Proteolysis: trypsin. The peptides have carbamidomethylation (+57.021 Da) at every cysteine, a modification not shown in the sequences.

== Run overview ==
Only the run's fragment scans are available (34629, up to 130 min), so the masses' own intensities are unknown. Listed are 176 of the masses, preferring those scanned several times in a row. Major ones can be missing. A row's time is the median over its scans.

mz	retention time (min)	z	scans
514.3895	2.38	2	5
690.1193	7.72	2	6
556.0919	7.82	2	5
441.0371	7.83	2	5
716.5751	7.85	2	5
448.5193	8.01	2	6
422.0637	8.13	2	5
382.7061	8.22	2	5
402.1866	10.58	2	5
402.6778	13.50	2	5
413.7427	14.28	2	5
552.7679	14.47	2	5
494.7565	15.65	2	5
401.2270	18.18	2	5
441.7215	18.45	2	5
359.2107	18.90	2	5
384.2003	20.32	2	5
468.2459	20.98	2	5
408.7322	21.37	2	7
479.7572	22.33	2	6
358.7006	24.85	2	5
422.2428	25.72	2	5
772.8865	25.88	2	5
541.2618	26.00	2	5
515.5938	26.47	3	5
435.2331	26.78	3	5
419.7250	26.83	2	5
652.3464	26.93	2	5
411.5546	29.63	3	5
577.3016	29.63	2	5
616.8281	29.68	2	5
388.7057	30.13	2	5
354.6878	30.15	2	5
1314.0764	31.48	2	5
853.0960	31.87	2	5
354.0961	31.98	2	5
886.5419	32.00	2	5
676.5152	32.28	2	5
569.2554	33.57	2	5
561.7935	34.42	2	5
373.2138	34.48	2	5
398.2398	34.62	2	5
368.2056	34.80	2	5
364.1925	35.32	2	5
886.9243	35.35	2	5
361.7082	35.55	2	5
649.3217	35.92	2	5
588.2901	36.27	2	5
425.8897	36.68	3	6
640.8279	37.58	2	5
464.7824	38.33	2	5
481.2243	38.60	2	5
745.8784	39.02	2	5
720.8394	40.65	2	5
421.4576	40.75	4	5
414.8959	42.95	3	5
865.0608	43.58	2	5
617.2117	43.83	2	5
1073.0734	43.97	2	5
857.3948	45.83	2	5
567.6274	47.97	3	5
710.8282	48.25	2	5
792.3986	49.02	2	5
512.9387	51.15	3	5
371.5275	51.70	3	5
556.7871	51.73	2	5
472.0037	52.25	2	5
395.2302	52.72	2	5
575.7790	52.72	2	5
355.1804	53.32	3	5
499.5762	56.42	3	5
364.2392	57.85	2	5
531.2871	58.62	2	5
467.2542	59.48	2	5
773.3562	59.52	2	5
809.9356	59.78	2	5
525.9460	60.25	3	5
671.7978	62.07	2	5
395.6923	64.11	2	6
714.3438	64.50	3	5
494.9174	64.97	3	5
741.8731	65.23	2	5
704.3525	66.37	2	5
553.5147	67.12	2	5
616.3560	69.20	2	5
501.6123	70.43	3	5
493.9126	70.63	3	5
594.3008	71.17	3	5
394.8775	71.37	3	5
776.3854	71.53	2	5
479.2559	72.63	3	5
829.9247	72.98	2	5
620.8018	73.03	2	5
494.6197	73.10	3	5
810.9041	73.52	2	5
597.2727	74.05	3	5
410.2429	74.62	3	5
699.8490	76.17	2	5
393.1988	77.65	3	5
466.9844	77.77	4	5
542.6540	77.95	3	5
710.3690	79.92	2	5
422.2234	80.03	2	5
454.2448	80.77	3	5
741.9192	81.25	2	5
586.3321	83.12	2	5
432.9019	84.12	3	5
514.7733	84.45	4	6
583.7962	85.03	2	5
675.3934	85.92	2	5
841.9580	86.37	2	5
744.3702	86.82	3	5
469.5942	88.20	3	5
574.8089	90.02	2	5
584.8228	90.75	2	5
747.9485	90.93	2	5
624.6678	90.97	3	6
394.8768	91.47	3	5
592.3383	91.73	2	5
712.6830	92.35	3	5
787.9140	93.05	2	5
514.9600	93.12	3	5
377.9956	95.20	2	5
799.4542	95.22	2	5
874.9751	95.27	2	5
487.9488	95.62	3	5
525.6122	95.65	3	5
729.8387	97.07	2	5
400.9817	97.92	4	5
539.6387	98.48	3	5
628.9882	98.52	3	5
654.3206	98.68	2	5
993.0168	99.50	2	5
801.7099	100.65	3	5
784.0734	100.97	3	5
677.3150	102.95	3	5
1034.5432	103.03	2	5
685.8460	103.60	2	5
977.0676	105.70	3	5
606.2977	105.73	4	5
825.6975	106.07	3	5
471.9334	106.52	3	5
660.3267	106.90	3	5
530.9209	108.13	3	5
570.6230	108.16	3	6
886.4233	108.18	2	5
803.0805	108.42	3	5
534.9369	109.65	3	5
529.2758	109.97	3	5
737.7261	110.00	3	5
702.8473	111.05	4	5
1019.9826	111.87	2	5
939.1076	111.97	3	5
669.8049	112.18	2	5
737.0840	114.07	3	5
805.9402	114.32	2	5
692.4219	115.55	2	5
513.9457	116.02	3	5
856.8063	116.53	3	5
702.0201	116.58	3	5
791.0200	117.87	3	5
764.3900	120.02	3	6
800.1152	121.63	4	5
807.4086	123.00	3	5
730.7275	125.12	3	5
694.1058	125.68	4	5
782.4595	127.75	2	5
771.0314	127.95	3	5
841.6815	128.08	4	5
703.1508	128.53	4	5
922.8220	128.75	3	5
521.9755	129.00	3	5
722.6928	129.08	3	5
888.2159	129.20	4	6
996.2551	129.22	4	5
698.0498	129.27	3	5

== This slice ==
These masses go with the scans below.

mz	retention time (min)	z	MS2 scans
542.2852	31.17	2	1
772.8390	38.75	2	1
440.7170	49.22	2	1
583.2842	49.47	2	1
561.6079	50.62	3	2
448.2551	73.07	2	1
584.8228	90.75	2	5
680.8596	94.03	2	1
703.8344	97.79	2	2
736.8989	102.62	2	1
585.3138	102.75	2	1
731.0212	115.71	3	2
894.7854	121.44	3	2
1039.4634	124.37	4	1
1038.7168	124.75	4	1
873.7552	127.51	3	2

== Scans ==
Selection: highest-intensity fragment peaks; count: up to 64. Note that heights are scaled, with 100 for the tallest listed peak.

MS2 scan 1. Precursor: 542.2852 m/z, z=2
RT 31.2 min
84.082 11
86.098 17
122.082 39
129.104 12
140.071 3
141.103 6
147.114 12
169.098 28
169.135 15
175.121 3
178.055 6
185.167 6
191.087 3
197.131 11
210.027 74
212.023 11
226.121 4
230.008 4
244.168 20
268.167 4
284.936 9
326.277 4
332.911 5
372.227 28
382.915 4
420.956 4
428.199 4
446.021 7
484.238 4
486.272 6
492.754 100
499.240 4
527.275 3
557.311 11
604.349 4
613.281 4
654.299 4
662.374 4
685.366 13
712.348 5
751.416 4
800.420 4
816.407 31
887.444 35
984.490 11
Possible sequences:
1. VPAMQANPQK (almost certain, 99%)
Ion assignments:
84.082  imm K-NH3
129.104  y1-H2O
141.103  internal PA-CO
147.114  y1
169.098  internal PA
169.135  a2
197.131  b2
226.121  internal PQ
268.167  b3
372.227  y3
428.199  internal PAMQ
484.238  y9-NH3 2+
486.272  y4
492.754  y9 2+
499.240  internal PAMQA
527.275  b5
557.311  y5
613.281  internal PAMQAN
685.366  y6
712.348  b7
816.407  y7
887.444  y8
984.490  y9

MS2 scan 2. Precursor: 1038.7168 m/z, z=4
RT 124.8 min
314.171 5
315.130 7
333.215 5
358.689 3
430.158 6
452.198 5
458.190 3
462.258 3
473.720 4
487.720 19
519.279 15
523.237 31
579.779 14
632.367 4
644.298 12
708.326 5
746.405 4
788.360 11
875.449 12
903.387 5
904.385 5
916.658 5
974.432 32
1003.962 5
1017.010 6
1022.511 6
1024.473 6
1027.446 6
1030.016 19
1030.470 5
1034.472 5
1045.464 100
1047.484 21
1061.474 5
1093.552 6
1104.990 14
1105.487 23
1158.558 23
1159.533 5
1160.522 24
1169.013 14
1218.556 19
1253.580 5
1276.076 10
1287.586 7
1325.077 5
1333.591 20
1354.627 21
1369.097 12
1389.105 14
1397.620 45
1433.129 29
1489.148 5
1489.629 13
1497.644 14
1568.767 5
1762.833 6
Possible sequences:
1. AGDADKVMDAAIEAGADDVQSDEDGHTITCAFENLGEVSK (almost certain, 99%)
Ion assignments:
314.171  internal AIE
315.130  b4
333.215  y3
430.158  b5
452.198  b9 2+
458.190  internal DDVQ
462.258  y4
487.720  b10 2+
519.279  y5
523.237  b11 2+
579.779  b12 2+
632.367  y6
644.298  b13 2+
708.326  b15 2+
746.405  y7
788.360  b8
875.449  y8
903.387  b9
904.385  b9 iso1
974.432  b10
1003.962  y18 2+
1022.511  y9
1027.446  b11-H2O
1034.472  precursor-NH3 4+
1045.464  b11
1061.474  y19 2+
1093.552  y10
1104.990  y20 2+
1105.487  y20 2+ iso1
1158.558  b12
1160.522  y21-NH3 2+
1169.013  y21 2+
1218.556  y22 2+
1253.580  y11
1276.076  y23 2+
1287.586  b13
1325.077  y24-NH3 2+
1333.591  y24 2+
1354.627  y12
1369.097  y25 2+
1389.105  y26-NH3 2+
1397.620  y26 2+
1433.129  y27 2+
1489.148  y28-NH3 2+
1497.644  y28 2+
1568.767  y14
1762.833  y16

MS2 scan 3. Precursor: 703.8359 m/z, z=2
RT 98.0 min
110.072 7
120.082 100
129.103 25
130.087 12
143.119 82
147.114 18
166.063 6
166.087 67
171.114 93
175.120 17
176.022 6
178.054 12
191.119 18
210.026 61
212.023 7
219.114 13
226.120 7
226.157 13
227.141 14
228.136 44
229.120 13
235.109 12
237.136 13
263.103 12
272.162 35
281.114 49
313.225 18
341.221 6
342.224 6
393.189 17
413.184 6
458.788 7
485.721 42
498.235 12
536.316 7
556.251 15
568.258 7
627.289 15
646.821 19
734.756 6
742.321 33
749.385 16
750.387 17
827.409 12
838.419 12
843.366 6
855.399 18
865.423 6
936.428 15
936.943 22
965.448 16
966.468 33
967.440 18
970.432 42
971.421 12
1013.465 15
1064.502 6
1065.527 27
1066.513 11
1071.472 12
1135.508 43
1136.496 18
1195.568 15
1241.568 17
Possible sequences:
1. GLTPASHYADLDF (more likely than not, 70%)
2. other (less likely, 30%)
Ion assignments:
110.072  imm H
120.082  imm F
143.119  a2
166.087  y1
171.114  b2
263.103  y2-H2O
272.162  b3
281.114  y2
393.189  internal PASH
498.235  b10-H2O 2+
556.251  internal PASHY
568.258  y10 2+
627.289  internal PASHYA
827.409  b8
1013.465  b10
1135.508  y10

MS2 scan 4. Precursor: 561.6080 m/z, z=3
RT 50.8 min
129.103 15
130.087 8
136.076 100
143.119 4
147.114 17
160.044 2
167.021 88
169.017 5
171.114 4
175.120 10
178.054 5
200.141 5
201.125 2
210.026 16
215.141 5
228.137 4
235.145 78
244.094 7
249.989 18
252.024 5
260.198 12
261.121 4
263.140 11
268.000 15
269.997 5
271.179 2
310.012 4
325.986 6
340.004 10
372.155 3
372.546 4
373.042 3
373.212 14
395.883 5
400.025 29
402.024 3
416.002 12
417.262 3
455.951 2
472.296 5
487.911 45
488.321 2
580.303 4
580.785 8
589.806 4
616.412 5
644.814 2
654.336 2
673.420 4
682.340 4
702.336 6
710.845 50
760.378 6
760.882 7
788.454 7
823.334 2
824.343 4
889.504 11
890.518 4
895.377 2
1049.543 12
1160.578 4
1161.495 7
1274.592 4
Possible sequences:
1. YVGGEQCTGDKEVLK (almost certain, 99%)
Ion assignments:
129.103  y1-H2O
130.087  y1-NH3
136.076  imm Y
147.114  y1
235.145  a2
244.094  internal GGE
260.198  y2
263.140  b2
372.155  internal GGEQ
580.303  y10-H2O 2+
580.785  y10-NH3 2+
616.412  y5
644.814  y11-H2O 2+
682.340  y12 2+
702.336  y13-NH3 2+
710.845  y13 2+
760.378  y14 2+
760.882  y14 2+ iso1
788.454  y7
889.504  y8
895.377  b8
1049.543  y9
1160.578  y10-NH3

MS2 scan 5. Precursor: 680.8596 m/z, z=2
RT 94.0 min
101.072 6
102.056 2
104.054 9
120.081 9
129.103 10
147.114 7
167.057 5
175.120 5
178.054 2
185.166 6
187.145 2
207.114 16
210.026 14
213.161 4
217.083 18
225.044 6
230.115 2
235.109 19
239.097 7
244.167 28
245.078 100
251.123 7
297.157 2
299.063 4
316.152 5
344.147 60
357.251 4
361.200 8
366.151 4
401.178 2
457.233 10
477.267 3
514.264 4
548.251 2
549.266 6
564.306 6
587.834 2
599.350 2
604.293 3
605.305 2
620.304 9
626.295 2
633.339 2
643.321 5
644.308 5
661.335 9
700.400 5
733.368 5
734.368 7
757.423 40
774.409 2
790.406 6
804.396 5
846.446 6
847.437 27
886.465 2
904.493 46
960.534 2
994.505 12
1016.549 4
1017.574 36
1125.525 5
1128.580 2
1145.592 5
Possible sequences:
1. DEVLFGTNQLPK (almost certain, 99%)
Ion assignments:
101.072  imm Q
102.056  imm E
120.081  imm F
129.103  y1-H2O
147.114  y1
185.166  internal VL-CO
213.161  internal VL
217.083  a2
244.167  y2
245.078  b2
316.152  a3
344.147  b3
357.251  y3
401.178  internal GTNQ
457.233  b4
599.350  y5
604.293  b5
700.400  y6
757.423  y7
904.493  y8
1017.574  y9
Apparently also in the isolation window: SFMFGGLASGETR/2 at m/z 680.32, with y1 175.120, b2 235.109, b3 366.151, y5 549.266, y6 620.304, y8 790.406, y10 994.505

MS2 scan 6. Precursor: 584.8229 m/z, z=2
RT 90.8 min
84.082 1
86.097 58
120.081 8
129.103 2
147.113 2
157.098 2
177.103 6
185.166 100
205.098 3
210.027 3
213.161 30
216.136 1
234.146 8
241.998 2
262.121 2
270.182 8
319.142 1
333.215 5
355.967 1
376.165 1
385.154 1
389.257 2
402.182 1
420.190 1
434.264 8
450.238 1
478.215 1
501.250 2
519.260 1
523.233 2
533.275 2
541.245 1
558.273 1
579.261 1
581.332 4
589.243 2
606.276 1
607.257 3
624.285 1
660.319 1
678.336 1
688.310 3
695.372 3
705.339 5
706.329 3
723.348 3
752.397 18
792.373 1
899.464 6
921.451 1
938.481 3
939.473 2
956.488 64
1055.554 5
Possible sequences:
1. LVGFGNFTVSK (almost certain, 99%)
Ion assignments:
84.082  imm K-NH3
86.097  imm L/I
120.081  imm F
129.103  y1-H2O
147.113  y1
157.098  internal VG
177.103  internal GF-CO
185.166  a2
205.098  internal GF
213.161  b2
216.136  y2-H2O
234.146  y2
262.121  internal NF
270.182  b3
319.142  internal FGN
333.215  y3
376.165  internal GFGN
420.190  internal GNFT
434.264  y4
450.238  y8 2+
581.332  y5
695.372  y6
752.397  y7
899.464  y8
938.481  y9-H2O
956.488  y9
1055.554  y10

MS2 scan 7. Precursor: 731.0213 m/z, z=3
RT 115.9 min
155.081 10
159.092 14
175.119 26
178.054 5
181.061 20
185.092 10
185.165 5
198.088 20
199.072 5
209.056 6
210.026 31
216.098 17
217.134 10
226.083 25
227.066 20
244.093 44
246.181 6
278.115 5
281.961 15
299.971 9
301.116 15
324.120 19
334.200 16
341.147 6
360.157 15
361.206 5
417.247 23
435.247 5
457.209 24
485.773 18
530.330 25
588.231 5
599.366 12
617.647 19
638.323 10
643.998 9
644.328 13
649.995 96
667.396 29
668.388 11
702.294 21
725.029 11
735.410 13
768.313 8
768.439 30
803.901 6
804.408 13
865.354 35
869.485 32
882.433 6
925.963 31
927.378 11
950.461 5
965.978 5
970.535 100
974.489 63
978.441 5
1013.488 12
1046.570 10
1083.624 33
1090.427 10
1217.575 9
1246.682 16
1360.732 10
Possible sequences:
1. QDPPFDMNYITTTHILER (about even, 50%)
2. QDPPFDMNYITTTHLLER (about even, 50%)
Ion assignments under the best match:
175.119  y1
216.098  a2
226.083  b2-H2O
227.066  b2-NH3
244.093  b2
278.115  internal NY
324.120  b3-NH3
334.200  y5 2+
341.147  b3
360.157  internal PFD
417.247  y3
435.247  y7 2+
457.209  internal DPPF
485.773  y8 2+
530.330  y4
617.647  y15 3+
649.995  y16 3+
667.396  y5
702.294  internal PPFDMN
768.439  y6
803.901  y13 2+
869.485  y7
925.963  y15 2+
927.378  b8-H2O
965.978  y16-NH3 2+
970.535  y8
974.489  y16 2+
1083.624  y9
1090.427  b9-H2O
1246.682  y10
1360.732  y11
Apparently also in the isolation window: DQGFMM[+15.9949]GFGIDVK/2 at m/z 730.83, with y2 246.181, b3 301.116, y7 735.410, y9 1013.488, y11 1217.575

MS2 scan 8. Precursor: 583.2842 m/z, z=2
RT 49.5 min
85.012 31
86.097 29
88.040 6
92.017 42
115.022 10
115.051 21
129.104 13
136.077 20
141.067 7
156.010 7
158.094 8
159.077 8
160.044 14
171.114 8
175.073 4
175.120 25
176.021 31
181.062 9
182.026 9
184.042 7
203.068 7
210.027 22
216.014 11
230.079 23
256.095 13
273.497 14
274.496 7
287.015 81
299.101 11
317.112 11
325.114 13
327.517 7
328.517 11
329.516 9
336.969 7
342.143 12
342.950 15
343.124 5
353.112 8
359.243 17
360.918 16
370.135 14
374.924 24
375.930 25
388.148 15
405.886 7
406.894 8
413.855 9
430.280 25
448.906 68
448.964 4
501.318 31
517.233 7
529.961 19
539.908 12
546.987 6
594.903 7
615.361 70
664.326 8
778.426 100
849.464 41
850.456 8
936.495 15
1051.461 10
Possible sequences:
1. GGDSAYNAAALR (almost certain, 99%)
Ion assignments:
86.097  imm L/I
88.040  imm D
115.051  b2
136.077  imm Y
141.067  internal SA-H2O
158.094  y1-NH3
159.077  internal SA
175.073  internal DS-CO
175.120  y1
203.068  internal DS
230.079  b3
299.101  b4-H2O
317.112  b4
359.243  y3
370.135  b5-H2O
388.148  b5
430.280  y4
501.318  y5
615.361  y6
778.426  y7
849.464  y8
936.495  y9

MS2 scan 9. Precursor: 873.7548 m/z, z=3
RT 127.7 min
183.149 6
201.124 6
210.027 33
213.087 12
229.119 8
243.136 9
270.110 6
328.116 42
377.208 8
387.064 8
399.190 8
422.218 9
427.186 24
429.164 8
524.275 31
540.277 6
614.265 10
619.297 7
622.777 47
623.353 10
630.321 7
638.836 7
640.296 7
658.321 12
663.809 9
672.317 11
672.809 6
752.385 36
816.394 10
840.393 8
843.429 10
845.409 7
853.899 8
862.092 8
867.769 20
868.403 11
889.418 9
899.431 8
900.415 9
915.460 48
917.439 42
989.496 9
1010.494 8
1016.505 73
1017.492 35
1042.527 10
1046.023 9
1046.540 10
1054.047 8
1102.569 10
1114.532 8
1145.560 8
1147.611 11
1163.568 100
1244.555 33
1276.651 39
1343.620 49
Possible sequences:
1. WSDGKEITPDDVIFTYEVFTEK (highly likely, 90%)
Ion assignments:
201.124  internal EV-CO
213.087  internal PD
229.119  internal EV
243.136  internal EI
328.116  internal PDD
377.208  y3
427.186  internal PDDV
429.164  internal TPDD
524.275  y4
614.265  b11-NH3 2+
622.777  b11 2+
623.353  y5
630.321  y10-NH3 2+
638.836  y10 2+
663.809  b12-NH3 2+
672.317  b12 2+
752.385  y6
816.394  b7
867.769  precursor-H2O 3+
899.431  b8-H2O
900.415  b8-NH3
915.460  y7
917.439  b8
1016.505  y8
1145.560  y9-H2O
1163.568  y9
1244.555  b11
1276.651  y10
1343.620  b12

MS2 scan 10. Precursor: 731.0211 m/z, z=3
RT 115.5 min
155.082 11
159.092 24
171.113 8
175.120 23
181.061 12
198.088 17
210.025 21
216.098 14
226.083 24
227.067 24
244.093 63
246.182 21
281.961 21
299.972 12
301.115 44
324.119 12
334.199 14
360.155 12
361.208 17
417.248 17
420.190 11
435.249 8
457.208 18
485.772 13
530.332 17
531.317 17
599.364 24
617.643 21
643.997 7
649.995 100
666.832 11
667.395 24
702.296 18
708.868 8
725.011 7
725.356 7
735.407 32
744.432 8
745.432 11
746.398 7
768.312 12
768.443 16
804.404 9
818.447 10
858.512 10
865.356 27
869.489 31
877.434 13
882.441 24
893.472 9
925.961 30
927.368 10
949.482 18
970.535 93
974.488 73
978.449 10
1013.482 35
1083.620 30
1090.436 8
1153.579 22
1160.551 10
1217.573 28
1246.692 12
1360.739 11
Possible sequences:
1. QDPPFDMNYITTTHILER (about even, 50%)
2. QDPPFDMNYITTTHLLER (about even, 50%)
Ion assignments under the best match:
175.120  y1
216.098  a2
226.083  b2-H2O
227.067  b2-NH3
244.093  b2
324.119  b3-NH3
334.199  y5 2+
360.155  internal PFD
417.248  y3
420.190  b4-H2O
435.249  y7 2+
457.208  internal DPPF
485.772  y8 2+
530.332  y4
617.643  y15 3+
649.995  y16 3+
667.395  y5
702.296  internal PPFDMN
725.011  precursor-H2O 3+
725.356  precursor-NH3 3+
746.398  y12 2+
768.443  y6
869.489  y7
877.434  y14 2+
925.961  y15 2+
927.368  b8-H2O
970.535  y8
974.488  y16 2+
1083.620  y9
1090.436  b9-H2O
1246.692  y10
1360.739  y11
Apparently also in the isolation window: DQGFMM[+15.9949]GFGIDVK/2 at m/z 730.83, with y2 246.182, b3 301.115, y3 361.208, y5 531.317, y7 735.407, y8 882.441, y9 1013.482, y10 1160.551, y11 1217.573

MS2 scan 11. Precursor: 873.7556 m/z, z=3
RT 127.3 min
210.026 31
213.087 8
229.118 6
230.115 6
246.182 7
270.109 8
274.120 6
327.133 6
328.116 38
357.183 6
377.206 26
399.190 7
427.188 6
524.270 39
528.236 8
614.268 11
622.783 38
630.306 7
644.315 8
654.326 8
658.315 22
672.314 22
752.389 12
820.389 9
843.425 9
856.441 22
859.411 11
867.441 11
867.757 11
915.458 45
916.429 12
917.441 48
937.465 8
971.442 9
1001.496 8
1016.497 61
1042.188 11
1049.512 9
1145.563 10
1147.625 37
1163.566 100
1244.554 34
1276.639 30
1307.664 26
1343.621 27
Same precursor as scan 9 and at about the same time. Recurring here: scan 9's b12 2+, y3, y4, y6, y7, y8, y9 and y10.
Possible sequences:
1. WSDGKEITPDDVIFTYEVFTEK (highly likely, 90%)
Ion assignments:
213.087  internal PD
229.118  internal EV
274.120  b2
328.116  internal PDD
377.206  y3
427.188  internal PDDV
524.270  y4
614.268  b11-NH3 2+
622.783  b11 2+
672.314  b12 2+
752.389  y6
867.757  precursor-H2O 3+
915.458  y7
917.441  b8
1016.497  y8
1145.563  y9-H2O
1163.566  y9
1244.554  b11
1276.639  y10
1343.621  b12

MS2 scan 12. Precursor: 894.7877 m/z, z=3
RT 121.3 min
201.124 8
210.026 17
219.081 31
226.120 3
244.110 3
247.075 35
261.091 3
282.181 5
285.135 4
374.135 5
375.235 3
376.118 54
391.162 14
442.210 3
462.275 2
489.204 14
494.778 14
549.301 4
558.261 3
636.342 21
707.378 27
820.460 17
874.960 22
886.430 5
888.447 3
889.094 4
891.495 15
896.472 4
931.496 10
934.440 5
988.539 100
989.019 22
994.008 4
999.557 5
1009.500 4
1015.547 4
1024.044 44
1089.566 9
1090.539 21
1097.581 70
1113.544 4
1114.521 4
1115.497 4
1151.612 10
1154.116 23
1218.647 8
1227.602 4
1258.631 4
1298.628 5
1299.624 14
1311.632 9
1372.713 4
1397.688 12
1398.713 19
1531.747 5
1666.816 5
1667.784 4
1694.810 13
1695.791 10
Possible sequences:
1. DMELFANLRPAICYPALASSSSLR (almost certain, 99%)
Ion assignments:
201.124  internal SL
219.081  a2
247.075  b2
261.091  internal ME
282.181  internal PAI
375.235  y3
376.118  b3
462.275  y4
489.204  b4
494.778  y10 2+
549.301  y5
636.342  y6
707.378  y7
820.460  y8
874.960  y16 2+
891.495  y9
931.496  y17 2+
934.440  b8
988.539  y10
1024.044  y19 2+
1090.539  b9
1097.581  y20 2+
1151.612  y11
1154.116  y21 2+
1218.647  y22 2+
1258.631  b11
1311.632  y12
1531.747  b13
1666.816  a14
1694.810  b14

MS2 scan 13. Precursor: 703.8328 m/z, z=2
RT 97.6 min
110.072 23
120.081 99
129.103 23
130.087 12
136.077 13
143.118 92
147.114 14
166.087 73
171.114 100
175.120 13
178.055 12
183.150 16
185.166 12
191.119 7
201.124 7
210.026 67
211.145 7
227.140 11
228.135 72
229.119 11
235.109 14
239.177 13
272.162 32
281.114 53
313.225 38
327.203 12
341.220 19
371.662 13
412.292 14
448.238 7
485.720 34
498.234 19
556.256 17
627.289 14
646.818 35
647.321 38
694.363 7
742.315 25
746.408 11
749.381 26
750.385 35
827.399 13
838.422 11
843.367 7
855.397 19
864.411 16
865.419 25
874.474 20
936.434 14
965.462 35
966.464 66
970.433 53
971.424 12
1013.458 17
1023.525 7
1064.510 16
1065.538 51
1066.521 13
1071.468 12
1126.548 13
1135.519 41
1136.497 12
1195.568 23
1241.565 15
Possible sequences:
1. GLTPASHYADLDF (more likely than not, 70%)
2. other (less likely, 30%)
Ion assignments:
110.072  imm H
120.081  imm F
136.077  imm Y
143.118  a2
166.087  y1
171.114  b2
272.162  b3
281.114  y2
498.234  b10-H2O 2+
556.256  internal PASHY
627.289  internal PASHYA
827.399  b8
1013.458  b10
1126.548  b11
1135.519  y10
1241.565  b12
Apparently also in the isolation window: GLGLVTDGPFAETK/2 at m/z 702.87, with y1 147.114, b3 228.135, b4 341.220, y7 749.381, y8 864.411, y9 965.462

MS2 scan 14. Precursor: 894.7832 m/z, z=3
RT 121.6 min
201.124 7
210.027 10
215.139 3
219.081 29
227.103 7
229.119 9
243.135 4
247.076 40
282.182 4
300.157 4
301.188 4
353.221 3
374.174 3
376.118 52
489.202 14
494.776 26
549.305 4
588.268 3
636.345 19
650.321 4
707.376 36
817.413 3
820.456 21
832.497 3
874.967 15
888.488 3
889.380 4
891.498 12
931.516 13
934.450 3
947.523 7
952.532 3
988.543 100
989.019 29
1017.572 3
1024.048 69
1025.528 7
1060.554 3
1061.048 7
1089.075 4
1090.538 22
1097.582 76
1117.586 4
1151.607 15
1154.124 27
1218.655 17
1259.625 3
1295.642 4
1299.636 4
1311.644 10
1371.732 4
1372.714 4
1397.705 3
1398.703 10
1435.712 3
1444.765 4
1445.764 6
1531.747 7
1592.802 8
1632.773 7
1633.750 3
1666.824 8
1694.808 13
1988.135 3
The same precursor as scan 12 and at about the same time. Shared peaks include that scan's y11, y12, y16 2+, y17 2+, y19 2+, y20 2+, y21 2+ and y22 2+.
Possible sequences:
1. DMELFANLRPAICYPALASSSSLR (almost certain, 99%)
Ion assignments:
201.124  internal SL
215.139  internal EL-CO
219.081  a2
243.135  internal EL
247.076  b2
282.182  internal PAI
353.221  internal PALA
374.174  internal MEL
376.118  b3
489.202  b4
494.776  y10 2+
549.305  y5
636.345  y6
707.376  y7
820.456  y8
874.967  y16 2+
891.498  y9
931.516  y17 2+
934.450  b8
988.543  y10
1024.048  y19 2+
1089.075  y20-NH3 2+
1090.538  b9
1097.582  y20 2+
1151.607  y11
1154.124  y21 2+
1218.655  y22 2+
1311.644  y12
1371.732  b12
1531.747  b13
1592.802  y15
1666.824  a14
1694.808  b14

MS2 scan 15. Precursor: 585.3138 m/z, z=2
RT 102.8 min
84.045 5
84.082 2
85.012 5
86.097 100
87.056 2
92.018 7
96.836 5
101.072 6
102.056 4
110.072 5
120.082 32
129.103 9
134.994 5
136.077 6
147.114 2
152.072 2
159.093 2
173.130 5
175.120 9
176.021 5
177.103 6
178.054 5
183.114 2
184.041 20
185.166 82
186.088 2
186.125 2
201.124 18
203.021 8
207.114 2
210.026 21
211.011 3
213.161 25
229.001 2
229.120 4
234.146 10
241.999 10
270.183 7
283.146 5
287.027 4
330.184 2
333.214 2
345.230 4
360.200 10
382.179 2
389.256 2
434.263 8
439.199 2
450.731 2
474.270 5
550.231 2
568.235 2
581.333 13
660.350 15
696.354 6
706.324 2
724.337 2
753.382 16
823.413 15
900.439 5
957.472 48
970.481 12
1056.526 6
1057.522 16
Against scan 6, this peptide measures about 0.98 Da heavier. Recurring here: scan 6's b2, b3, y1, y2, y3, y4 and y5. Moved by the same mass, divided by the ion's charge: scan 6's y6 to 696.354, y7 to 753.382, y8 2+ to 450.731, y9 to 957.472.
Possible sequences:
1. LVGFGN[+0.9840]FTVSK (almost certain, 99%)
Ion assignments:
84.082  imm K-NH3
86.097  imm L/I
120.082  imm F
129.103  y1-H2O
147.114  y1
173.130  internal TV-CO
183.114  internal TV-H2O
185.166  a2
201.124  internal TV
213.161  b2
234.146  y2
270.183  b3
333.214  y3
434.263  y4
450.731  y8 2+
474.270  b5
581.333  y5
696.354  y6
753.382  y7
957.472  y9

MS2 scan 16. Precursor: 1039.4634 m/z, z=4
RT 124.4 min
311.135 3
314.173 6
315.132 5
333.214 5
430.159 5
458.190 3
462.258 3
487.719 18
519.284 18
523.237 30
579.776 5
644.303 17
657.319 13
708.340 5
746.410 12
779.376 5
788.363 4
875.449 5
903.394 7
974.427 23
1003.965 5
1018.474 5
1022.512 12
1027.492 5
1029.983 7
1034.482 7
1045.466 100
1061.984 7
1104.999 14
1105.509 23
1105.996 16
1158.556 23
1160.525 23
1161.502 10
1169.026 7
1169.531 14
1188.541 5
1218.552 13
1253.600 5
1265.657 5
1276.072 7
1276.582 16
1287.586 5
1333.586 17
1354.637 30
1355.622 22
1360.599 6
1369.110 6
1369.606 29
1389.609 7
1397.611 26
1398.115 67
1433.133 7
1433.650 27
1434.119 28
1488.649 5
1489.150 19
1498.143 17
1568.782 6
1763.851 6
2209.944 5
Possible sequences:
1. AGDADKVMDAAIEAGADDVQSDEDGHTITCAFENLGEVSK picked at isotope +3 (almost certain, 99%)
Ion assignments:
314.173  internal AIE
315.132  b4
333.214  y3
430.159  b5
458.190  internal DDVQ
462.258  y4
487.719  b10 2+
519.284  y5
523.237  b11 2+
579.776  b12 2+
644.303  b13 2+
657.319  b7
708.340  b15 2+
746.410  y7
788.363  b8
875.449  y8
903.394  b9
974.427  b10
1003.965  y18 2+
1022.512  y9
1045.466  b11
1104.999  y20 2+
1105.509  y20 2+ iso1
1158.556  b12
1160.525  y21-NH3 2+
1169.026  y21 2+
1169.531  y21 2+ iso1
1218.552  y22 2+
1253.600  y11
1276.072  y23 2+
1276.582  y23 2+ iso1
1287.586  b13
1333.586  y24 2+
1354.637  y12
1360.599  y25-NH3 2+
1369.110  y25 2+
1369.606  y25 2+ iso1
1397.611  y26 2+
1398.115  y26 2+ iso1
1433.133  y27 2+
1488.649  y28-H2O 2+
1489.150  y28-NH3 2+
1568.782  y14

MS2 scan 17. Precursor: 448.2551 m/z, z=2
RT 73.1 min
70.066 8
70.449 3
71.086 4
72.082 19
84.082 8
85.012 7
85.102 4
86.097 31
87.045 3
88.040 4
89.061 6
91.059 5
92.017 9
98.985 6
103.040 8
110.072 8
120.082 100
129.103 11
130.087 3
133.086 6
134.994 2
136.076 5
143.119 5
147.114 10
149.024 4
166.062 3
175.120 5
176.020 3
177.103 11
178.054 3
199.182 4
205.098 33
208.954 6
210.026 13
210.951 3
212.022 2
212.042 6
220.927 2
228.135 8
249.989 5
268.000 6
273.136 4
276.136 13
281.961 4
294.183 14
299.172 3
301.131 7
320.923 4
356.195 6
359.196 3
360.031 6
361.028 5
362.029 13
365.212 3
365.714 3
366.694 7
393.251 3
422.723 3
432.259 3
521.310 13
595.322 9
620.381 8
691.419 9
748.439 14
Possible sequences:
1. FGAVGAVFK (almost certain, 99%)
Ion assignments:
72.082  imm V
84.082  imm K-NH3
120.082  imm F
129.103  y1-H2O
130.087  y1-NH3
147.114  y1
177.103  a2
205.098  b2
228.135  internal GAV
276.136  b3
294.183  y2
299.172  internal AVGA
393.251  y3
521.310  y5
620.381  y6
691.419  y7
748.439  y8

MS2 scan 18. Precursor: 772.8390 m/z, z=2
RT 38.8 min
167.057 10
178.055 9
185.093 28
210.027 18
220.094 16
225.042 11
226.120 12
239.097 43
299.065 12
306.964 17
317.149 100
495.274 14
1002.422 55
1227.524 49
Possible sequences:
1. KGSEPEGGMEPQPSN picked at isotope +1 (about even, 60%)
2. other (about even, 40%)
Ion assignments:
185.093  internal PS
220.094  y2
226.120  internal PQ
317.149  y3
1002.422  b10
1227.524  b12

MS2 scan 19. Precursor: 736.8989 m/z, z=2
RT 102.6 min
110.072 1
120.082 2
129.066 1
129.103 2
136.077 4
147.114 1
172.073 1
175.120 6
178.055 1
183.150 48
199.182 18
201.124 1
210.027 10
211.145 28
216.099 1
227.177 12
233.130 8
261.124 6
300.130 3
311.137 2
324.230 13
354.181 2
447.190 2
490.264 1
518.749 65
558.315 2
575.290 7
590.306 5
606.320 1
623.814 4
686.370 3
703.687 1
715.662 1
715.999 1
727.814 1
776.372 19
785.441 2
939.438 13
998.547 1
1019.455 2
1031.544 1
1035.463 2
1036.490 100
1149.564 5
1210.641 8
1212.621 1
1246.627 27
Possible sequences:
1. LLPLPYGETWQR (almost certain, 99%)
Ion assignments:
136.077  imm Y
175.120  y1
183.150  internal LP-CO
199.182  a2
211.145  internal LP
227.177  b2
233.130  internal PY-CO
261.124  internal PY
324.230  b3
447.190  internal PYGE
518.749  y8 2+
575.290  y9 2+
590.306  y4
623.814  y10 2+
776.372  y6
939.438  y7
1019.455  y8-NH3
1036.490  y8
1149.564  y9
1246.627  y10

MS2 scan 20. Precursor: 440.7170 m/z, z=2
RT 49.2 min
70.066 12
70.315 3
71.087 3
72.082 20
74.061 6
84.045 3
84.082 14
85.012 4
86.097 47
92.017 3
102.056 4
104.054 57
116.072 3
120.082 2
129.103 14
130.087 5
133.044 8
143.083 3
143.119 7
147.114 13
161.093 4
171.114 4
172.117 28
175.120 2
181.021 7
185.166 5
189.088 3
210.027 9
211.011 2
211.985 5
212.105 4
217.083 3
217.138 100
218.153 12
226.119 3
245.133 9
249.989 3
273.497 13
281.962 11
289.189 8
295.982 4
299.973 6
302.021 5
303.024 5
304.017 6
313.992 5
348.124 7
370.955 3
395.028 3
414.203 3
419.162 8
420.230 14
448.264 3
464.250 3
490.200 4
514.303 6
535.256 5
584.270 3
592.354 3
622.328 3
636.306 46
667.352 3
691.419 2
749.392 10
Possible sequences:
1. MITDMAAK (almost certain, 99%)
Ion assignments:
74.061  imm T
84.082  imm K-NH3
86.097  imm L/I
104.054  imm M
129.103  y1-H2O
130.087  y1-NH3
143.083  internal AA
147.114  y1
189.088  internal TD-CO
217.083  internal TD
217.138  a2
218.153  y2
245.133  b2
289.189  y3
348.124  internal TDM
419.162  internal TDMA
420.230  y4
535.256  y5
636.306  y6
749.392  y7

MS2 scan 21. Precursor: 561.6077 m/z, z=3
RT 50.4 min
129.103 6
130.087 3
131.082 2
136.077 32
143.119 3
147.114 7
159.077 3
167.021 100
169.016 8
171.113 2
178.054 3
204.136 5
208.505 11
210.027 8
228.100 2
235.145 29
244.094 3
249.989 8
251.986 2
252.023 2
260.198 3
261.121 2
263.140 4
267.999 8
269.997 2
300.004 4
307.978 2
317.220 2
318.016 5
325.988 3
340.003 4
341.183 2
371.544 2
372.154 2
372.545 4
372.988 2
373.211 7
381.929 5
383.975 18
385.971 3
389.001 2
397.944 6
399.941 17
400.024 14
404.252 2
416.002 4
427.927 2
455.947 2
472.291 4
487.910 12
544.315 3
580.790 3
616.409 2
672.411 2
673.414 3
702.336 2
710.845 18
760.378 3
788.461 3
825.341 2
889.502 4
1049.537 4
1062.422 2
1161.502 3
Same precursor as scan 4 and at about the same time. Shared peaks include scan 4's y1, y2, y5, y7, y8, y9, y13 2+ and y14 2+.
Possible sequences:
1. YVGGEQCTGDKEVLK (almost certain, 99%)
Ion assignments:
129.103  y1-H2O
130.087  y1-NH3
136.077  imm Y
147.114  y1
235.145  a2
244.094  internal GGE
260.198  y2
263.140  b2
372.154  internal GGEQ
580.790  y10-NH3 2+
616.409  y5
702.336  y13-NH3 2+
710.845  y13 2+
760.378  y14 2+
788.461  y7
889.502  y8
1049.537  y9

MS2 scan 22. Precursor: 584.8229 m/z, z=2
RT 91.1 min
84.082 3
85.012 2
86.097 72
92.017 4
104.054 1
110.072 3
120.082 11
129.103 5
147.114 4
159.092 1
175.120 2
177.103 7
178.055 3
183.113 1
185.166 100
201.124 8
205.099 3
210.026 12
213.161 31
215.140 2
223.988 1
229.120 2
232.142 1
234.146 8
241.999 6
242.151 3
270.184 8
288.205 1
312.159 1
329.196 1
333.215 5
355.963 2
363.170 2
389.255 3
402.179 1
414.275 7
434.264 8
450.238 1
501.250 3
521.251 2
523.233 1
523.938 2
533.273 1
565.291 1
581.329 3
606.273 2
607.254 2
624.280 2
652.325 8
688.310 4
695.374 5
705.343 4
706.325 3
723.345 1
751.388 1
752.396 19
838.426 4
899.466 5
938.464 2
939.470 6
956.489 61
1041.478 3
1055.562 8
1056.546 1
The same precursor as scan 6 and at about the same time. Recurring here: that scan's y4, y5, y6, y7, y8, y8 2+, y9 and y10.
Possible sequences:
1. LVGFGNFTVSK (almost certain, 99%)
Ion assignments:
84.082  imm K-NH3
86.097  imm L/I
120.082  imm F
129.103  y1-H2O
147.114  y1
177.103  internal GF-CO
183.113  internal TV-H2O
185.166  a2
201.124  internal TV
205.099  internal GF
213.161  b2
234.146  y2
270.184  b3
333.215  y3
363.170  internal NFT
434.264  y4
450.238  y8 2+
581.329  y5
695.374  y6
752.396  y7
899.466  y8
939.470  y9-NH3
956.489  y9
1055.562  y10

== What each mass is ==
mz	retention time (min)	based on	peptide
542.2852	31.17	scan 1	VPAMQANPQK
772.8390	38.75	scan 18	KGSEPEGGMEPQPSN picked at isotope +1 (uncertain)
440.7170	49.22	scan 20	MITDMAAK
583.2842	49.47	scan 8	GGDSAYNAAALR
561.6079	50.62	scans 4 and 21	YVGGEQCTGDKEVLK
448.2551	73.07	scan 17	FGAVGAVFK
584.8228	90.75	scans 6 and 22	LVGFGNFTVSK
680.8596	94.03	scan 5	DEVLFGTNQLPK
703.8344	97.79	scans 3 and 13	GLTPASHYADLDF (uncertain)
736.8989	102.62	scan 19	LLPLPYGETWQR
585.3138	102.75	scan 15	LVGFGN[+0.9840]FTVSK
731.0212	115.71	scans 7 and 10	QDPPFDMNYITTTHILER (I or L uncertain)
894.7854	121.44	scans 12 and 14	DMELFANLRPAICYPALASSSSLR
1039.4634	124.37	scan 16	AGDADKVMDAAIEAGADDVQSDEDGHTITCAFENLGEVSK picked at isotope +3
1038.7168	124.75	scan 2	AGDADKVMDAAIEAGADDVQSDEDGHTITCAFENLGEVSK
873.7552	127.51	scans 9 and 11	WSDGKEITPDDVIFTYEVFTEK